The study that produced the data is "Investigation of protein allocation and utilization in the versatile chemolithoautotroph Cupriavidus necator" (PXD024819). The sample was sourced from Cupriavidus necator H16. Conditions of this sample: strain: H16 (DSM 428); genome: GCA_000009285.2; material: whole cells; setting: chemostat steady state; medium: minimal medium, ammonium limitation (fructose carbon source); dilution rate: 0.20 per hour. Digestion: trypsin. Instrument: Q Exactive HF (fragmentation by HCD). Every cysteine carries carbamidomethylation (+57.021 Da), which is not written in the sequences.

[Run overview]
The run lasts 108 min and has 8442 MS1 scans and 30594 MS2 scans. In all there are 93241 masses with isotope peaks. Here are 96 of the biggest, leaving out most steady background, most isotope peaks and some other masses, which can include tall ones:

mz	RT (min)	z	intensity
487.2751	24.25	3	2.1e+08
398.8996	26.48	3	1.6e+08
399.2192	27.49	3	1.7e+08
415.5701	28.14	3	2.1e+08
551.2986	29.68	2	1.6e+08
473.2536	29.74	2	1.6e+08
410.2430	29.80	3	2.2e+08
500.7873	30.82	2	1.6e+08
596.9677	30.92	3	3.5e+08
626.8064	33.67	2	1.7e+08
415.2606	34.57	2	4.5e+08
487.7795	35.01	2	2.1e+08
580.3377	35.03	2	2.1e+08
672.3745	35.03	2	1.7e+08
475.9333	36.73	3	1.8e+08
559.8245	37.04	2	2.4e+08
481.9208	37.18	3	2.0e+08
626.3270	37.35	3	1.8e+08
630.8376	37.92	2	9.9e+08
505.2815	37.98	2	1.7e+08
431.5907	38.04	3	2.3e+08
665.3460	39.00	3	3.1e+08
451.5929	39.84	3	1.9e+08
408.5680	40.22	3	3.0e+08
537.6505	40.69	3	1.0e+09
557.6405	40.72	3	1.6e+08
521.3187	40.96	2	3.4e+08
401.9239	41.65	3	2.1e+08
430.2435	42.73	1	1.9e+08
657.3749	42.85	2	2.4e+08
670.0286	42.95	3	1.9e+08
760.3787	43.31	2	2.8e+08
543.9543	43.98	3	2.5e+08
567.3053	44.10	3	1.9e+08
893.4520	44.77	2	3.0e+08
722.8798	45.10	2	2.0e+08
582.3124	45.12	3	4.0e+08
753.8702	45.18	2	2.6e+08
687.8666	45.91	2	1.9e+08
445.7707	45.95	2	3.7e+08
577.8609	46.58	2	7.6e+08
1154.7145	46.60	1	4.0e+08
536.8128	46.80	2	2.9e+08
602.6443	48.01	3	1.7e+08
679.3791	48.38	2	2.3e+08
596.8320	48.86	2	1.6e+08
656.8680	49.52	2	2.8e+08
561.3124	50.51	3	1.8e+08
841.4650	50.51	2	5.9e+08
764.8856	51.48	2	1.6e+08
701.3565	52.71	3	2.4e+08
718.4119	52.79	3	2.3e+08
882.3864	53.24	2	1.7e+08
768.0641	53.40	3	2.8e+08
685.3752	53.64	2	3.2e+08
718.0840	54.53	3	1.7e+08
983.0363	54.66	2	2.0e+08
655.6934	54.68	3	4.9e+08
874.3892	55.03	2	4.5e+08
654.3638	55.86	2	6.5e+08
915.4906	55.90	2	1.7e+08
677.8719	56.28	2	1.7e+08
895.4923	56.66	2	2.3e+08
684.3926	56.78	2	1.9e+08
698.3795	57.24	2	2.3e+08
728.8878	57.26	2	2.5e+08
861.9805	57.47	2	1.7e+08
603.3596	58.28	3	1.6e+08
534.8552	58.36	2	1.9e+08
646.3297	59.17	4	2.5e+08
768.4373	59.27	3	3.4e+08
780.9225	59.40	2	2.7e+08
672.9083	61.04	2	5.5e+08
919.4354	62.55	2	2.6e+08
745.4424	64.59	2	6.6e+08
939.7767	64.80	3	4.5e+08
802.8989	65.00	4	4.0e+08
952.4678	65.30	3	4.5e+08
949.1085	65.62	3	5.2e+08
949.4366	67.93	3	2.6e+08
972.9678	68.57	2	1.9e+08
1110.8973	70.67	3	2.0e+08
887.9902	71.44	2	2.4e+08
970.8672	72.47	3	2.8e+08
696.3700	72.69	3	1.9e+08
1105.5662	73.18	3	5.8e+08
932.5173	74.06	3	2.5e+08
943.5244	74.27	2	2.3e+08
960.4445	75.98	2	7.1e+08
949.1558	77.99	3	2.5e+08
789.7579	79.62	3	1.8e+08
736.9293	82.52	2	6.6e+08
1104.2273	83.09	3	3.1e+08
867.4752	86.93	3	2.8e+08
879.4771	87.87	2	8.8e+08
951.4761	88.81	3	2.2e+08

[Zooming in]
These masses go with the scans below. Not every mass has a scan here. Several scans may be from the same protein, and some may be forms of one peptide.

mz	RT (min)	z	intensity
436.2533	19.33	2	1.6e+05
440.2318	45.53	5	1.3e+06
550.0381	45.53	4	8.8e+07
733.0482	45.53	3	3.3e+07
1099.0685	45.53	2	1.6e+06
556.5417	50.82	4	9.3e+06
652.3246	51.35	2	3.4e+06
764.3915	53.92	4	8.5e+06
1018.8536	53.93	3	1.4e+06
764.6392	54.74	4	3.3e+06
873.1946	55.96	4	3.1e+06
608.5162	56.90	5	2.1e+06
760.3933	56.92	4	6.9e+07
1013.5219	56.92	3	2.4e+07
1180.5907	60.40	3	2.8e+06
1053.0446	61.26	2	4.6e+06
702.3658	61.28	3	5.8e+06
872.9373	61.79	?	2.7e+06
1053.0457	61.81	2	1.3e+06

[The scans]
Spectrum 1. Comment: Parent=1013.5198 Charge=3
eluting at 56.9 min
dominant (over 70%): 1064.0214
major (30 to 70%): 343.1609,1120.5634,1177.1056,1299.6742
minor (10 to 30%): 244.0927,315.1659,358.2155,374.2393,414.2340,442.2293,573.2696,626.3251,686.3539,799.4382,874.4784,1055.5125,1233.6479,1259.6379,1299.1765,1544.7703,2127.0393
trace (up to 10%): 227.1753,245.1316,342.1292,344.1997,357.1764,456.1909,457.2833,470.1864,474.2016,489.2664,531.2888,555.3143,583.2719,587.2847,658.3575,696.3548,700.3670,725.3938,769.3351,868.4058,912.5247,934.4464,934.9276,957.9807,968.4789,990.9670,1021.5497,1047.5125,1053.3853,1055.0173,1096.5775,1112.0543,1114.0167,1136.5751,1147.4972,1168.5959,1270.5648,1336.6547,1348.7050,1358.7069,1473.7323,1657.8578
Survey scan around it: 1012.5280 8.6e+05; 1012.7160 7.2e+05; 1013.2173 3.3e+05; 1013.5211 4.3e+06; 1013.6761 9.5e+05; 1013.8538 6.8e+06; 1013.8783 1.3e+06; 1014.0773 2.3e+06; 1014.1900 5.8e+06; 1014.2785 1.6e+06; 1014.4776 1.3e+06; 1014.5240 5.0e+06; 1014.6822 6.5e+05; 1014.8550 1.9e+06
Candidate peptides: {"GADVVMILLPDEQIADVYKNEVHDNIK": "secure"}
From: Ketol-acid reductoisomerase (NADP(+)) (ilvC, Q0KCU2)
Peak labels: 1064.0214: y18^2+ | 1120.5634: y19^2+ | 1177.1056: y20^2+ | 1299.6742: y22^2+ M+1 | 343.1609: b4 | 244.0927: b3 | 686.3539: b7 | 442.2293: b5 | 1233.6479: y21^2+ | 315.1659: a4 | 1299.1765: y22^2+ | 573.2696: b6 | 1544.7703: y13 | 799.4382: b8 | 1259.6379: y10 | 626.3251: y5 | 1055.5125: y18-17^2+ | 2127.0393: y18 | 414.2340: a5 | 358.2155: int(MIL) | 374.2393: y3 | 1358.7069: y11 | 470.1864: int(PDEQ) | 583.2719: int(PDEQI) | 1473.7323: y12 | 957.9807: y16^2+ | 1096.5775: y9 | 968.4789: y8 | 1348.7050: y23^2+ | 489.2664: y4 | 245.1316: int(MI) | 1657.8578: y14 | 1055.0173: y18-18^2+ | 658.3575: a7 | 725.3938: y6 | 1112.0543: y19-17^2+ | 457.2833: int(VMIL) | 1168.5959: y20-17^2+ | 912.5247: b9 | 344.1997: int(VMI) | 227.1753: int(IL) | 342.1292: int(PDE)

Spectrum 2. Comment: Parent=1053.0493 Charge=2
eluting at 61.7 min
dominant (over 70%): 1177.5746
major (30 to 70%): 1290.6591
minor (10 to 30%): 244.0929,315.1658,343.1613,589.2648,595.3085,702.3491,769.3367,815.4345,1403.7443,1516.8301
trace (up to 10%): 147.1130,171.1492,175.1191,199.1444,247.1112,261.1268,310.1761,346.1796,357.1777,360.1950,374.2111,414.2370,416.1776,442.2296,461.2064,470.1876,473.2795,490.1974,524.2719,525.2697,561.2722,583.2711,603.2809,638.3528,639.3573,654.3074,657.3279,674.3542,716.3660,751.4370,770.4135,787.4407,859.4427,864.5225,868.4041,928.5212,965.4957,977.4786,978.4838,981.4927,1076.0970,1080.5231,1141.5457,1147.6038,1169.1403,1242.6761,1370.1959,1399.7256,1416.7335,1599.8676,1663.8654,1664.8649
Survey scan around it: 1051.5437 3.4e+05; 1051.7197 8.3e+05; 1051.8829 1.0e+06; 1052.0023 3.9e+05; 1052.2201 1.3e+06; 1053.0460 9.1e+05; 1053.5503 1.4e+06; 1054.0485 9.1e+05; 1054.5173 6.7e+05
Relative to scan 1, the neutral mass is about 933.45 Da lighter. The peaks in common include scan 1's b3, b4 and b5.
Candidate peptides: {"GADVVM[+15.9949]ILLPDEQIADVYK": "secure"}
From: Ketol-acid reductoisomerase (NADP(+)) (ilvC, Q0KCU2)
Peak labels: 1177.5746: y10 | 1290.6591: y11 | 1403.7443: y12 | 815.4345: b8 | 343.1613: b4 | 702.3491: b7 | 244.0929: b3 | 589.2648: b6 | 315.1658: a4 | 595.3085: y5 | 1516.8301: y13 | 965.4957: y8 | 638.3528: b7-64 | 374.2111: int(M[+15.9949]IL) | 442.2296: b5 | 1664.8649: y14 M+1 | 470.1876: int(PDEQ) | 247.1112: int(VM[+15.9949]) | 171.1492: int(VV-28) | 751.4370: b8-64 | 583.2711: int(PDEQI) | 1663.8654: y14 | 360.1950: int(VM[+15.9949]I) | 310.1761: y2 | 473.2795: int(VM[+15.9949]IL) | 928.5212: b9 | 525.2697: b6-64 | 674.3542: a7 | 346.1796: int(VVM[+15.9949]) | 461.2064: int(DVVM[+15.9949]) | 261.1268: int(M[+15.9949]I) | 1599.8676: y14-64 | 147.1130: y1 | 524.2719: y4 | 1080.5231: y9 | 414.2370: a5 | 864.5225: b9-64 | 654.3074: int(PDEQIA) | 199.1444: int(VV) | 561.2722: a6 | 787.4407: a8

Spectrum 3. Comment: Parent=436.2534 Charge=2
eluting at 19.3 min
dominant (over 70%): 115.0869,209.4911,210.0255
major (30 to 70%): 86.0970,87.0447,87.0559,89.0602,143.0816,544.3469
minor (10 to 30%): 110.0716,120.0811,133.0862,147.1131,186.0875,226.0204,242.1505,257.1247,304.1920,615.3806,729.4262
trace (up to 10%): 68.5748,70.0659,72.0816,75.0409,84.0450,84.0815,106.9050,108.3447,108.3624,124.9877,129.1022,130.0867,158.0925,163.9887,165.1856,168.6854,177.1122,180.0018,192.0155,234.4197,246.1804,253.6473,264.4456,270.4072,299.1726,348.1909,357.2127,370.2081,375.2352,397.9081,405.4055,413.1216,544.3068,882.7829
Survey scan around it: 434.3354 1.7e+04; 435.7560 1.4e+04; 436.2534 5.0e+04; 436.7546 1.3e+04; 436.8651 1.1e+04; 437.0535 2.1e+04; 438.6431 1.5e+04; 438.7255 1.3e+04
Candidate peptides: {"AANAGLQVK": "secure"}
From: Ketol-acid reductoisomerase (NADP(+)) (ilvC, Q0KCU2)
Peak labels: 115.0869: a2 | 86.0970: immonium L/I | 143.0816: b2 | 544.3469: y5 | 87.0559: immonium N | 615.3806: y6 | 257.1247: b3 | 147.1131: y1 | 242.1505: int(AGL) | 729.4262: y7 | 299.1726: int(GLQ) | 129.1022: y1-18 | 357.2127: y3-17 | 84.0450: immonium Q-17 | 246.1804: y2 | 130.0867: y1-17 | 84.0815: immonium K-17 | 370.2081: int(AGLQ) | 72.0816: immonium V

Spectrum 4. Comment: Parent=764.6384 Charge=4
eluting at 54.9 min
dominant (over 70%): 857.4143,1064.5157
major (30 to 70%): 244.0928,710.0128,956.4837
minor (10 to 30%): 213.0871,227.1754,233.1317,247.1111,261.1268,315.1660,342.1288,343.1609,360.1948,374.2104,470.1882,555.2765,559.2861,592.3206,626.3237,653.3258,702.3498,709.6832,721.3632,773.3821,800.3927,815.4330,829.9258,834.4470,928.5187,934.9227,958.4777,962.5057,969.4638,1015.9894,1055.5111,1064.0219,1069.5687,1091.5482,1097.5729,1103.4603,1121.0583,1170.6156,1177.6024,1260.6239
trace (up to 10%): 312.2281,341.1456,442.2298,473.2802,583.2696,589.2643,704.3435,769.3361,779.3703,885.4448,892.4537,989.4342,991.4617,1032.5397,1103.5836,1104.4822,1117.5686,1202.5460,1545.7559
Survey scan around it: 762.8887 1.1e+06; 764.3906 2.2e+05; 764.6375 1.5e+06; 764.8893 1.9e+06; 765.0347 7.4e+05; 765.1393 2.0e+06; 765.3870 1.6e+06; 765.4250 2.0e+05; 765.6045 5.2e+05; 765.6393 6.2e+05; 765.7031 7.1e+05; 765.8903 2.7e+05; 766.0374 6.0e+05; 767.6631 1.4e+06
Relative to scan 1, this peptide measures about 16.99 Da heavier. The peaks in common include scan 1's b3, b4, b5 and y5.
Candidate peptides: {"GADVVM[+15.9949]ILLPDEQIADVYKN[+0.9840]EVHDNIK": "probable"}
From: Ketol-acid reductoisomerase (NADP(+)) (ilvC, Q0KCU2)
Peak labels: 1064.5157: y18^2+ | 710.0128: y18^3+ | 244.0928: b3 | 773.3821: y13^2+ | 343.1609: b4 | 374.2104: int(M[+15.9949]IL) | 1121.0583: y19^2+ | 315.1660: a4 | 702.3498: b7 | 815.4330: b8 | 829.9258: y14^2+ | 470.1882: int(PDEQ) | 958.4777: y16^2+ | 1015.9894: y17^2+ | 969.4638: y8 | 1177.6024: y20^2+ | 213.0871: int(PD) | 247.1111: int(VM[+15.9949]) | 360.1948: int(VM[+15.9949]I) | 227.1754: int(IL) | 233.1317: int(M[+15.9949]I-28) | 342.1288: int(PDE) | 261.1268: int(M[+15.9949]I) | 928.5187: b9 | 626.3237: y5 | 1055.5111: y18-18^2+ | 1260.6239: y10 | 1545.7559: y13 | 589.2643: b6 | 442.2298: b5 | 473.2802: int(VM[+15.9949]IL) | 583.2696: int(PDEQI) | 885.4448: y15-17^2+

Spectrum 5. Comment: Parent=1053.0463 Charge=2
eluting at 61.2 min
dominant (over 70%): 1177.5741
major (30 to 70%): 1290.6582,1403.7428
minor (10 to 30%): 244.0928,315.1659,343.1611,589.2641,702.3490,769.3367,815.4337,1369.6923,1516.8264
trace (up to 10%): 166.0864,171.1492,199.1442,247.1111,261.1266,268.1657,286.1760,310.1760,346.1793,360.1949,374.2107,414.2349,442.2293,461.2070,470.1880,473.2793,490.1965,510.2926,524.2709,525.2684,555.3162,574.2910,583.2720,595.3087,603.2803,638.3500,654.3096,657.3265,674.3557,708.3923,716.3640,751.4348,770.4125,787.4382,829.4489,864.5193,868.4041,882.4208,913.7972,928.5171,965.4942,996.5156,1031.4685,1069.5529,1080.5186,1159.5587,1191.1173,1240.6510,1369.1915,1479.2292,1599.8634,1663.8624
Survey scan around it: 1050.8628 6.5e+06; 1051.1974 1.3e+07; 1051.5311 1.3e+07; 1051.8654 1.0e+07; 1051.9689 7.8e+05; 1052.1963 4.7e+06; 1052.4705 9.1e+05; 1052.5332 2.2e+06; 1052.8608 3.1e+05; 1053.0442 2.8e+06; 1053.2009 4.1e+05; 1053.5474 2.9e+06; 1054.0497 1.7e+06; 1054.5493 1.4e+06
Same precursor as scan 2. The peaks in common include that scan's y5, y8, y9, y10, y11, y12, y13 and y14.
Candidate peptides: {"GADVVM[+15.9949]ILLPDEQIADVYK": "secure"}
From: Ketol-acid reductoisomerase (NADP(+)) (ilvC, Q0KCU2)
Peak labels: 1177.5741: y10 | 1290.6582: y11 | 1403.7428: y12 | 815.4337: b8 | 702.3490: b7 | 343.1611: b4 | 244.0928: b3 | 589.2641: b6 | 315.1659: a4 | 1516.8264: y13 | 595.3087: y5 | 638.3500: b7-64 | 442.2293: b5 | 1663.8624: y14 | 374.2107: int(M[+15.9949]IL) | 360.1949: int(VM[+15.9949]I) | 965.4942: y8 | 247.1111: int(VM[+15.9949]) | 583.2720: int(PDEQI) | 751.4348: b8-64 | 928.5171: b9 | 470.1880: int(PDEQ) | 525.2684: b6-64 | 310.1760: y2 | 171.1492: int(VV-28) | 524.2709: y4 | 674.3557: a7 | 261.1266: int(M[+15.9949]I) | 1599.8634: y14-64 | 414.2349: a5 | 199.1442: int(VV) | 708.3923: y6 | 473.2793: int(VM[+15.9949]IL) | 864.5193: b9-64 | 346.1793: int(VVM[+15.9949]) | 787.4382: a8 | 461.2070: int(DVVM[+15.9949]) | 654.3096: int(PDEQIA) | 1080.5186: y9 | 1159.5587: y10-18

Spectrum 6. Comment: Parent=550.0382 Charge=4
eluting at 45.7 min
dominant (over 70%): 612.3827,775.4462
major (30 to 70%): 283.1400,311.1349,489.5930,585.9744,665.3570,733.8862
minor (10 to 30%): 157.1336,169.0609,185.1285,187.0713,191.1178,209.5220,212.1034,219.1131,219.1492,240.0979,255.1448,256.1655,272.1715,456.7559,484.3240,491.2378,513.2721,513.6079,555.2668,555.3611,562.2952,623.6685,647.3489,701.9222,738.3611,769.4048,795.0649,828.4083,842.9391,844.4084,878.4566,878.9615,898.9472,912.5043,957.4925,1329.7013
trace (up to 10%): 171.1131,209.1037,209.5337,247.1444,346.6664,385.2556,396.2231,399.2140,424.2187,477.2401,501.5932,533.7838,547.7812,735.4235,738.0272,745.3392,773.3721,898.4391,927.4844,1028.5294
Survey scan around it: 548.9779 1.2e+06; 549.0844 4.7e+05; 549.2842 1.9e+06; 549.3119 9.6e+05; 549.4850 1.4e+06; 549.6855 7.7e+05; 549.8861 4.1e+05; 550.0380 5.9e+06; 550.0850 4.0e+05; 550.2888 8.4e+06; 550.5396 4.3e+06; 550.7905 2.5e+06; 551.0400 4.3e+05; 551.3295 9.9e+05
Candidate peptides: {"EGAALAFAHGFNVHYGAVIPR": "secure"}
From: Ketol-acid reductoisomerase (NADP(+)) (ilvC, Q0KCU2)
Peak labels: 612.3827: y6 | 775.4462: y7 | 585.9744: y16^3+ | 311.1349: b4-18 | 733.8862: y13^2+ | 665.3570: y12^2+ | 489.5930: y13^3+ | 769.4048: y14^2+ | 562.2952: y15^3+ | 623.6685: y17^3+ | 912.5043: y8 | 157.1336: int(AL-28) | 456.7559: y8^2+ | 240.0979: b3-18 | 185.1285: int(AL) | 191.1178: int(AF-28) | 272.1715: y2 | 169.0609: b2-18 | 219.1131: int(AF) | 513.2721: b6 | 878.9615: y16^2+ M+1 | 555.3611: y5 | 256.1655: int(AAL) | 647.3489: y18^3+ | 255.1448: y2-17 | 842.9391: y15^2+ | 878.4566: y16^2+ | 187.0713: b2 | 1329.7013: y12 | 484.3240: y4 | 209.1037: int(AH) | 385.2556: y3 | 171.1131: int(AV) | 424.2187: b5-18 | 898.4391: b18-17^2+

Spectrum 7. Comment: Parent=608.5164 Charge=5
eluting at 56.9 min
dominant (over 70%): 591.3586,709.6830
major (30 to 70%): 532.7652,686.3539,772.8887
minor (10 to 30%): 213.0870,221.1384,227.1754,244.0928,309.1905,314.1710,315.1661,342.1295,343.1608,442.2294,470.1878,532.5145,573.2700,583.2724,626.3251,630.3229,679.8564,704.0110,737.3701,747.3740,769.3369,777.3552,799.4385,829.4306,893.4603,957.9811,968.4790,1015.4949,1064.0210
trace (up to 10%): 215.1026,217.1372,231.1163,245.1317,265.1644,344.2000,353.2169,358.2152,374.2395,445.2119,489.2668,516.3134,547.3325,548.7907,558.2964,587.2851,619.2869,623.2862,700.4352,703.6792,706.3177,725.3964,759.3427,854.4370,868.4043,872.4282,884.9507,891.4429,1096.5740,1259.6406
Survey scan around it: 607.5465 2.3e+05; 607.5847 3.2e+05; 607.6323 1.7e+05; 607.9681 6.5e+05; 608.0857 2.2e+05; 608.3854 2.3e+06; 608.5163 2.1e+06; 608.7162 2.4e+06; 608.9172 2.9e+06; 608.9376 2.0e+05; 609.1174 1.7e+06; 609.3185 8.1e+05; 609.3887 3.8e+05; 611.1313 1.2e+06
Same neutral mass as scan 1, at another charge and at about the same time. Recurring here: scan 1's y4, y5, y6, y8, y9, y10, y16^2+ and y18^2+.
Candidate peptides: {"GADVVMILLPDEQIADVYKNEVHDNIK": "secure"}
From: Ketol-acid reductoisomerase (NADP(+)) (ilvC, Q0KCU2)
Peak labels: 709.6830: y18^3+ | 686.3539: b7 | 772.8887: y13^2+ | 1015.4949: y17^2+ | 470.1878: int(PDEQ) | 1064.0210: y18^2+ | 213.0870: int(PD) | 573.2700: b6 | 244.0928: b3 | 968.4790: y8 | 829.4306: y14^2+ | 799.4385: b8 | 957.9811: y16^2+ | 626.3251: y5 | 583.2724: int(PDEQI) | 737.3701: y12^2+ | 747.3740: y19^3+ | 342.1295: int(PDE) | 343.1608: b4 | 679.8564: y11^2+ | 442.2294: b5 | 630.3229: y10^2+ | 227.1754: int(IL) | 314.1710: int(DVV) | 893.4603: y15^2+ | 315.1661: a4 | 489.2668: y4 | 215.1026: int(DV) | 374.2395: y3 | 1096.5740: y9 | 217.1372: int(MI-28) | 548.7907: y9^2+ | 725.3964: y6 | 231.1163: int(VM) | 884.9507: y15-17^2+ | 445.2119: int(DVVM) | 245.1317: int(MI) | 358.2152: int(MIL) | 1259.6406: y10 | 854.4370: y7 | 344.2000: int(VMI)

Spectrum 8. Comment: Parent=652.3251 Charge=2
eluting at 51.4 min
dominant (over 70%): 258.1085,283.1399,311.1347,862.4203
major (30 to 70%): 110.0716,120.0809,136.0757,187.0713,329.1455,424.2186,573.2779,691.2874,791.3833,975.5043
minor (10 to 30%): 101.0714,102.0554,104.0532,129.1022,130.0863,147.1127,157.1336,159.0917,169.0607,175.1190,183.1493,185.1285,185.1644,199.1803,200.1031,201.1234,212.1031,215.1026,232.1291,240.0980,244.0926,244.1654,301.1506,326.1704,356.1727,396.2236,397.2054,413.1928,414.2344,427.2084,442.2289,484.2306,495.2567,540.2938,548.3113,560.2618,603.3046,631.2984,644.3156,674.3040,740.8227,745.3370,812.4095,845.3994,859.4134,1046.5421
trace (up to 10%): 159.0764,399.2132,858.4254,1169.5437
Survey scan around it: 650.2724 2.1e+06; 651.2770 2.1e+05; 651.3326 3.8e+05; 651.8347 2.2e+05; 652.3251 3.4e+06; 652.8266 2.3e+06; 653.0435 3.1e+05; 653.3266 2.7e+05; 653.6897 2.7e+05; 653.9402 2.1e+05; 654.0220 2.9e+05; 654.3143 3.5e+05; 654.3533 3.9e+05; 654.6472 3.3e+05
Candidate peptides: {"EGAALAFAHGFNV": "secure"}
From: Ketol-acid reductoisomerase (NADP(+)) (ilvC, Q0KCU2)
Peak labels: 311.1347: b4-18 | 862.4203: y8 | 258.1085: b3 | 573.2779: y5 | 120.0809: immonium F | 110.0716: immonium H | 187.0713: b2 | 975.5043: y9 | 791.3833: y7 | 329.1455: b4 | 424.2186: b5-18 | 644.3156: y6 | 1046.5421: y10 | 240.0980: b3-18 | 185.1285: int(AL) | 232.1291: y2 | 427.2084: int(AFAH) | 157.1336: int(AL-28) | 102.0554: a1 | 215.1026: y2-17 | 169.0607: b2-18 | 414.2344: a5 | 413.1928: int(FAHG) | 495.2567: b6-18 | 301.1506: a4 | 200.1031: int(GAA) | 845.3994: y8-17 | 356.1727: int(FAH) | 442.2289: b5 | 1169.5437: b12-17 | 159.0764: a2

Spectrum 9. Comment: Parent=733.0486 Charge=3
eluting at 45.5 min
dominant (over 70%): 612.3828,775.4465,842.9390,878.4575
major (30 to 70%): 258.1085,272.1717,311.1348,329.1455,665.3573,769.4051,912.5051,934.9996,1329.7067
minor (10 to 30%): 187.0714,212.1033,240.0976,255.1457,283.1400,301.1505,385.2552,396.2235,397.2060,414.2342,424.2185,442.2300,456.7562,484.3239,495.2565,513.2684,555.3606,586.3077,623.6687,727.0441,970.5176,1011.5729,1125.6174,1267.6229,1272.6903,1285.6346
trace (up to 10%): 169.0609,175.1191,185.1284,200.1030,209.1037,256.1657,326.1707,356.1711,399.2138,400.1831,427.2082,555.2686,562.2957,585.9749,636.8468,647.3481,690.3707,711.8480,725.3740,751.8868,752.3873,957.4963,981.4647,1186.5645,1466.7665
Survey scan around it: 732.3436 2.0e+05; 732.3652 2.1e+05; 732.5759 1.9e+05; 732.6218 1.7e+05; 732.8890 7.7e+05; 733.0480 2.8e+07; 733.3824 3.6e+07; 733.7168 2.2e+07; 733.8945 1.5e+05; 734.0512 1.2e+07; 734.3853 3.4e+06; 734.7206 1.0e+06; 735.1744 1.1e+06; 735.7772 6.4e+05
The same neutral mass as scan 6, in a different charge state and at about the same time. The peaks in common include that scan's y8, y8^2+, y12, y12^2+, y14^2+, y15^2+, y16^2+ and y18^3+.
Candidate peptides: {"EGAALAFAHGFNVHYGAVIPR": "secure"}
From: Ketol-acid reductoisomerase (NADP(+)) (ilvC, Q0KCU2)
Peak labels: 775.4465: y7 | 878.4575: y16^2+ | 612.3828: y6 | 842.9390: y15^2+ | 769.4051: y14^2+ | 912.5051: y8 | 258.1085: b3 | 1329.7067: y12 | 311.1348: b4-18 | 329.1455: b4 | 934.9996: y17^2+ | 665.3573: y12^2+ | 272.1717: y2 | 456.7562: y8^2+ | 424.2185: b5-18 | 1285.6346: b13 | 1125.6174: y10 | 187.0714: b2 | 495.2565: b6-18 | 970.5176: y18^2+ | 727.0441: precursor-18^3+ | 414.2342: a5 | 255.1457: y2-17 | 1267.6229: b13-18 | 1272.6903: y11 | 385.2552: y3 | 1011.5729: y9 | 442.2300: b5 | 301.1505: a4 | 240.0976: b3-18 | 513.2684: b6 | 484.3239: y4 | 555.3606: y5 | 1186.5645: b12 | 356.1711: int(FAH) | 169.0609: b2-18 | 200.1030: int(GAA) | 711.8480: b14^2+ | 647.3481: y18^3+ | 175.1191: y1 | 427.2082: int(AFAH) | 725.3740: y13-17^2+ | 185.1284: int(AL) | 1466.7665: y13 | 256.1657: int(AAL) | 209.1037: int(AH) | 636.8468: y11^2+

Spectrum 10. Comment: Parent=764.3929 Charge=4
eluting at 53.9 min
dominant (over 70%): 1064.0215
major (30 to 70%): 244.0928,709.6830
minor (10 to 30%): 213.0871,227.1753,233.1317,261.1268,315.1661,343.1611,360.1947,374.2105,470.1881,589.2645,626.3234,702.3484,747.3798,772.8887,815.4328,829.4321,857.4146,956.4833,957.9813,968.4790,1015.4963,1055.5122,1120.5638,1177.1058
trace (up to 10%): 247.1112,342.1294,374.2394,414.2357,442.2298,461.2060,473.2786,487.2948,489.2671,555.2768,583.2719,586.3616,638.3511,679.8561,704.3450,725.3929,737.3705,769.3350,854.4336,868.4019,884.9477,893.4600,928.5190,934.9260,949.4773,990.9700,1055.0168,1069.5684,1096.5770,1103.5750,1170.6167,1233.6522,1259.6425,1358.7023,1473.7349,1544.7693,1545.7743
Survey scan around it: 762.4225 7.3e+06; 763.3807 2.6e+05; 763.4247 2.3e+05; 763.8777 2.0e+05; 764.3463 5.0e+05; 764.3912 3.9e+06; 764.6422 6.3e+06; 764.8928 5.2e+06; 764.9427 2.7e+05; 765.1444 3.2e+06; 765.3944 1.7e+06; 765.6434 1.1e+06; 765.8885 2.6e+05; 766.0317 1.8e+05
Relative to scan 4, the neutral mass is about 0.98 Da lighter. Recurring here: that scan's b3, b4, b5, b6, b7, b8, b9 and y5. Shifted by that mass, divided by the ion's charge: scan 4's y8 to 968.4790, y10 to 1259.6425, y13 to 1544.7693, y13^2+ to 772.8887, y14^2+ to 829.4321.
Candidate peptides: {"GADVVM[+15.9949]ILLPDEQIADVYKNEVHDNIK": "secure"}
From: Ketol-acid reductoisomerase (NADP(+)) (ilvC, Q0KCU2)
Peak labels: 1064.0215: y18^2+ | 709.6830: y18^3+ | 244.0928: b3 | 772.8887: y13^2+ | 343.1611: b4 | 1120.5638: y19^2+ | 374.2105: int(M[+15.9949]IL) | 315.1661: a4 | 829.4321: y14^2+ | 702.3484: b7 | 261.1268: int(M[+15.9949]I) | 815.4328: b8 | 470.1881: int(PDEQ) | 957.9813: y16^2+ | 968.4790: y8 | 1055.5122: y18-17^2+ | 233.1317: int(M[+15.9949]I-28) | 1015.4963: y17^2+ | 747.3798: y19^3+ | 626.3234: y5 | 1177.1058: y20^2+ | 227.1753: int(IL) | 213.0871: int(PD) | 589.2645: b6 | 360.1947: int(VM[+15.9949]I) | 1259.6425: y10 | 342.1294: int(PDE) | 247.1112: int(VM[+15.9949]) | 928.5190: b9 | 374.2394: y3 | 583.2719: int(PDEQI) | 1545.7743: y13 M+1 | 737.3705: y12^2+ | 893.4600: y15^2+ | 1096.5770: y9 | 489.2671: y4 | 1544.7693: y13 | 442.2298: b5 | 1055.0168: y18-18^2+ | 473.2786: int(VM[+15.9949]IL) | 679.8561: y11^2+ | 725.3929: y6 | 1233.6522: y21^2+ | 414.2357: a5 | 1473.7349: y12 | 884.9477: y15-17^2+ | 638.3511: b7-64 | 1358.7023: y11 | 487.2948: int(M[+15.9949]ILL) | 461.2060: int(DVVM[+15.9949]) | 854.4336: y7
Further peaks fit a co-eluting peptide: GDSVTLVGFGSFSAGK (2+), giving 857.4146: y9 | 956.4833: y10 | 1069.5684: y11 | 1170.6167: y12

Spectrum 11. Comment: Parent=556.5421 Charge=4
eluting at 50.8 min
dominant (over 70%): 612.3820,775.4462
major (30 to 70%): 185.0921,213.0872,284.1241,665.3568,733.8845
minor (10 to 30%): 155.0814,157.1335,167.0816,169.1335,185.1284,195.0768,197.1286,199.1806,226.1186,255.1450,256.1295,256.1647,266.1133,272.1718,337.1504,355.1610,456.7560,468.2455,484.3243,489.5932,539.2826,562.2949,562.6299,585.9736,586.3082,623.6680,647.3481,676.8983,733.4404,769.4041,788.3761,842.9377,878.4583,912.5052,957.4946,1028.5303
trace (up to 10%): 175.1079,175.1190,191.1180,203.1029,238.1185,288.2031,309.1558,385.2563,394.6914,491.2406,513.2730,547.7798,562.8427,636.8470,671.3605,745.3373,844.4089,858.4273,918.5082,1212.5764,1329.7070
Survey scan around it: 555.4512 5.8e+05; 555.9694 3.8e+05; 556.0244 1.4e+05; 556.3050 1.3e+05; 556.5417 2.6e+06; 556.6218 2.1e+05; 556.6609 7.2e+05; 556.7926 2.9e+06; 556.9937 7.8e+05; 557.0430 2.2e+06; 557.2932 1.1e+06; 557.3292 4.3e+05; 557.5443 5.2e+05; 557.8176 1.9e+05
Relative to scan 9, the neutral mass is about 26.02 Da heavier. Shared peaks include that scan's y8^2+, y11^2+, y12, y12^2+, y14^2+, y15^2+, y16^2+ and y18^3+. Shifted by that mass: scan 9's b2 to 213.0872, b3 to 284.1241, b4 to 355.1610, b5 to 468.2455, b6 to 539.2826.
Candidate peptides: {"[+26.0157]-EGAALAFAHGFNVHYGAVIPR": "favoured"}
From: Ketol-acid reductoisomerase (NADP(+)) (ilvC, Q0KCU2), if the peptide is right
Peak labels: 612.3820: y6 | 775.4462: y7 | 213.0872: b2 | 733.8845: y13^2+ | 284.1241: b3 | 185.0921: a2 | 665.3568: y12^2+ | 355.1610: b4 | 586.3082: y16^3+ M+1 | 195.0768: b2-18 | 266.1133: b3-18 | 489.5932: y13^3+ | 912.5052: y8 | 585.9736: y16^3+ | 647.3481: y18^3+ | 623.6680: y17^3+ | 337.1504: b4-18 | 769.4041: y14^2+ | 878.4583: y16^2+ | 272.1718: y2 | 456.7560: y8^2+ | 157.1335: int(AL-28) | 562.6299: y15^3+ M+1 | 468.2455: b5 | 185.1284: int(AL) | 842.9377: y15^2+ | 484.3243: y4 | 562.2949: y15^3+ | 255.1450: y2-17 | 256.1295: a3 | 539.2826: b6 | 256.1647: int(AAL) | 175.1190: y1 | 385.2563: y3 | 1212.5764: b12 | 513.2730: y14^3+ | 1329.7070: y12 | 636.8470: y11^2+

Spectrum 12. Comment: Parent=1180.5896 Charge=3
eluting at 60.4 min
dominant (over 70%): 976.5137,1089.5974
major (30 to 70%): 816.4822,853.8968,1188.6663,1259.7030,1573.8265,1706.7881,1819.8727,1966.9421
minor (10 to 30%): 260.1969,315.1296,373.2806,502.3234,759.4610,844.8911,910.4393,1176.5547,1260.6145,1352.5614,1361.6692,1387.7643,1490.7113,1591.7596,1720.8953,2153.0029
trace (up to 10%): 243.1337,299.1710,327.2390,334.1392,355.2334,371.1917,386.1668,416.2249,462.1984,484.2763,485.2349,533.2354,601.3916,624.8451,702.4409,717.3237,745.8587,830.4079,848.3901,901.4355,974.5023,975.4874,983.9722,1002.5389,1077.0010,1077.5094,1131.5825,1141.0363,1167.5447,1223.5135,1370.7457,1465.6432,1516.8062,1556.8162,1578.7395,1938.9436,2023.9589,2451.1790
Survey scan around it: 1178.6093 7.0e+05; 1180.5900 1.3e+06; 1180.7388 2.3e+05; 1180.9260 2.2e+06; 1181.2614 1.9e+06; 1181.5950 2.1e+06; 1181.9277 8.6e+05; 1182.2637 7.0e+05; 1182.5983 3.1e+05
Candidate peptides: {"AGIIETNFREETETDLFGEQAVLCGGTVELIK": "secure"}
From: Ketol-acid reductoisomerase (NADP(+)) (ilvC, Q0KCU2)
Peak labels: 1089.5974: y10 | 976.5137: y9 | 1188.6663: y11 | 816.4822: y8 | 853.8968: b15^2+ | 1259.7030: y12 | 1573.8265: y15 | 1819.8727: b16 | 1706.7881: b15 | 1966.9421: b17 | 1176.5547: b21^2+ | 1490.7113: b13 | 502.3234: y4 | 1387.7643: y13 | 2153.0029: b19 | 373.2806: y3 | 759.4610: y7 | 910.4393: b16^2+ | 1591.7596: b14 | 260.1969: y2 | 1720.8953: y16 | 1361.6692: b12 | 844.8911: b15-18^2+ | 315.1296: int(GEQ) | 1260.6145: b11 | 386.1668: int(GEQA) | 601.3916: y5 | 2023.9589: b18 | 1370.7457: y13-17 | 355.2334: b4 | 1077.5094: b19^2+ M+1 | 243.1337: int(IE) | 462.1984: int(FGEQ) | 1002.5389: b9 | 1141.0363: b20^2+ | 1167.5447: b21-18^2+ | 1516.8062: y14 | 1131.5825: b10 | 327.2390: a4 | 702.4409: y6 | 484.2763: b5 | 745.8587: b13^2+ | 299.1710: int(QAV) | 334.1392: int(FGE) | 2451.1790: b22 | 983.9722: b17^2+ | 901.4355: b16-18^2+ | 1938.9436: a17 | 1077.0010: b19^2+

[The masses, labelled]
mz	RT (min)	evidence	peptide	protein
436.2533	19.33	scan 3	AANAGLQVK	ilvC
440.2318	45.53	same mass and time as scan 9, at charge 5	EGAALAFAHGFNVHYGAVIPR	ilvC
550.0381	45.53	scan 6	EGAALAFAHGFNVHYGAVIPR	ilvC
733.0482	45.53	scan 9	EGAALAFAHGFNVHYGAVIPR	ilvC
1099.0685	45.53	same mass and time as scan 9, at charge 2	EGAALAFAHGFNVHYGAVIPR	ilvC
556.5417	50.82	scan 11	[+26.0157]-EGAALAFAHGFNVHYGAVIPR (uncertain)	ilvC, if the peptide is right
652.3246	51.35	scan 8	EGAALAFAHGFNV	ilvC
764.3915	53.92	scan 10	GADVVM[+15.9949]ILLPDEQIADVYKNEVHDNIK	ilvC
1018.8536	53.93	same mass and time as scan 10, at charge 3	GADVVM[+15.9949]ILLPDEQIADVYKNEVHDNIK	ilvC
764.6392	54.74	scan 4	GADVVM[+15.9949]ILLPDEQIADVYKN[+0.9840]EVHDNIK	ilvC
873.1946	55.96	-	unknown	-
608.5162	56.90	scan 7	GADVVMILLPDEQIADVYKNEVHDNIK	ilvC
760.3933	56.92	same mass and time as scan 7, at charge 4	GADVVMILLPDEQIADVYKNEVHDNIK	ilvC
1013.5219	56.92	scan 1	GADVVMILLPDEQIADVYKNEVHDNIK	ilvC
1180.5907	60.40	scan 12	AGIIETNFREETETDLFGEQAVLCGGTVELIK	ilvC
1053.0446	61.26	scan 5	GADVVM[+15.9949]ILLPDEQIADVYK	ilvC
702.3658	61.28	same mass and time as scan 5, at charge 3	GADVVM[+15.9949]ILLPDEQIADVYK	ilvC
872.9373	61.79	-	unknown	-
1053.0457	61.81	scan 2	GADVVM[+15.9949]ILLPDEQIADVYK	ilvC

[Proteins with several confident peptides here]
- Scans 1, 2, 3, 4, 5, 6, 7, 8, 9, 10 and 12: 6 peptides of Ketol-acid reductoisomerase (NADP(+)) (ilvC, Q0KCU2). These scans cover residues 56-64, 72-119 and 176-207 of its 338 residues. Scan 11 may belong here too.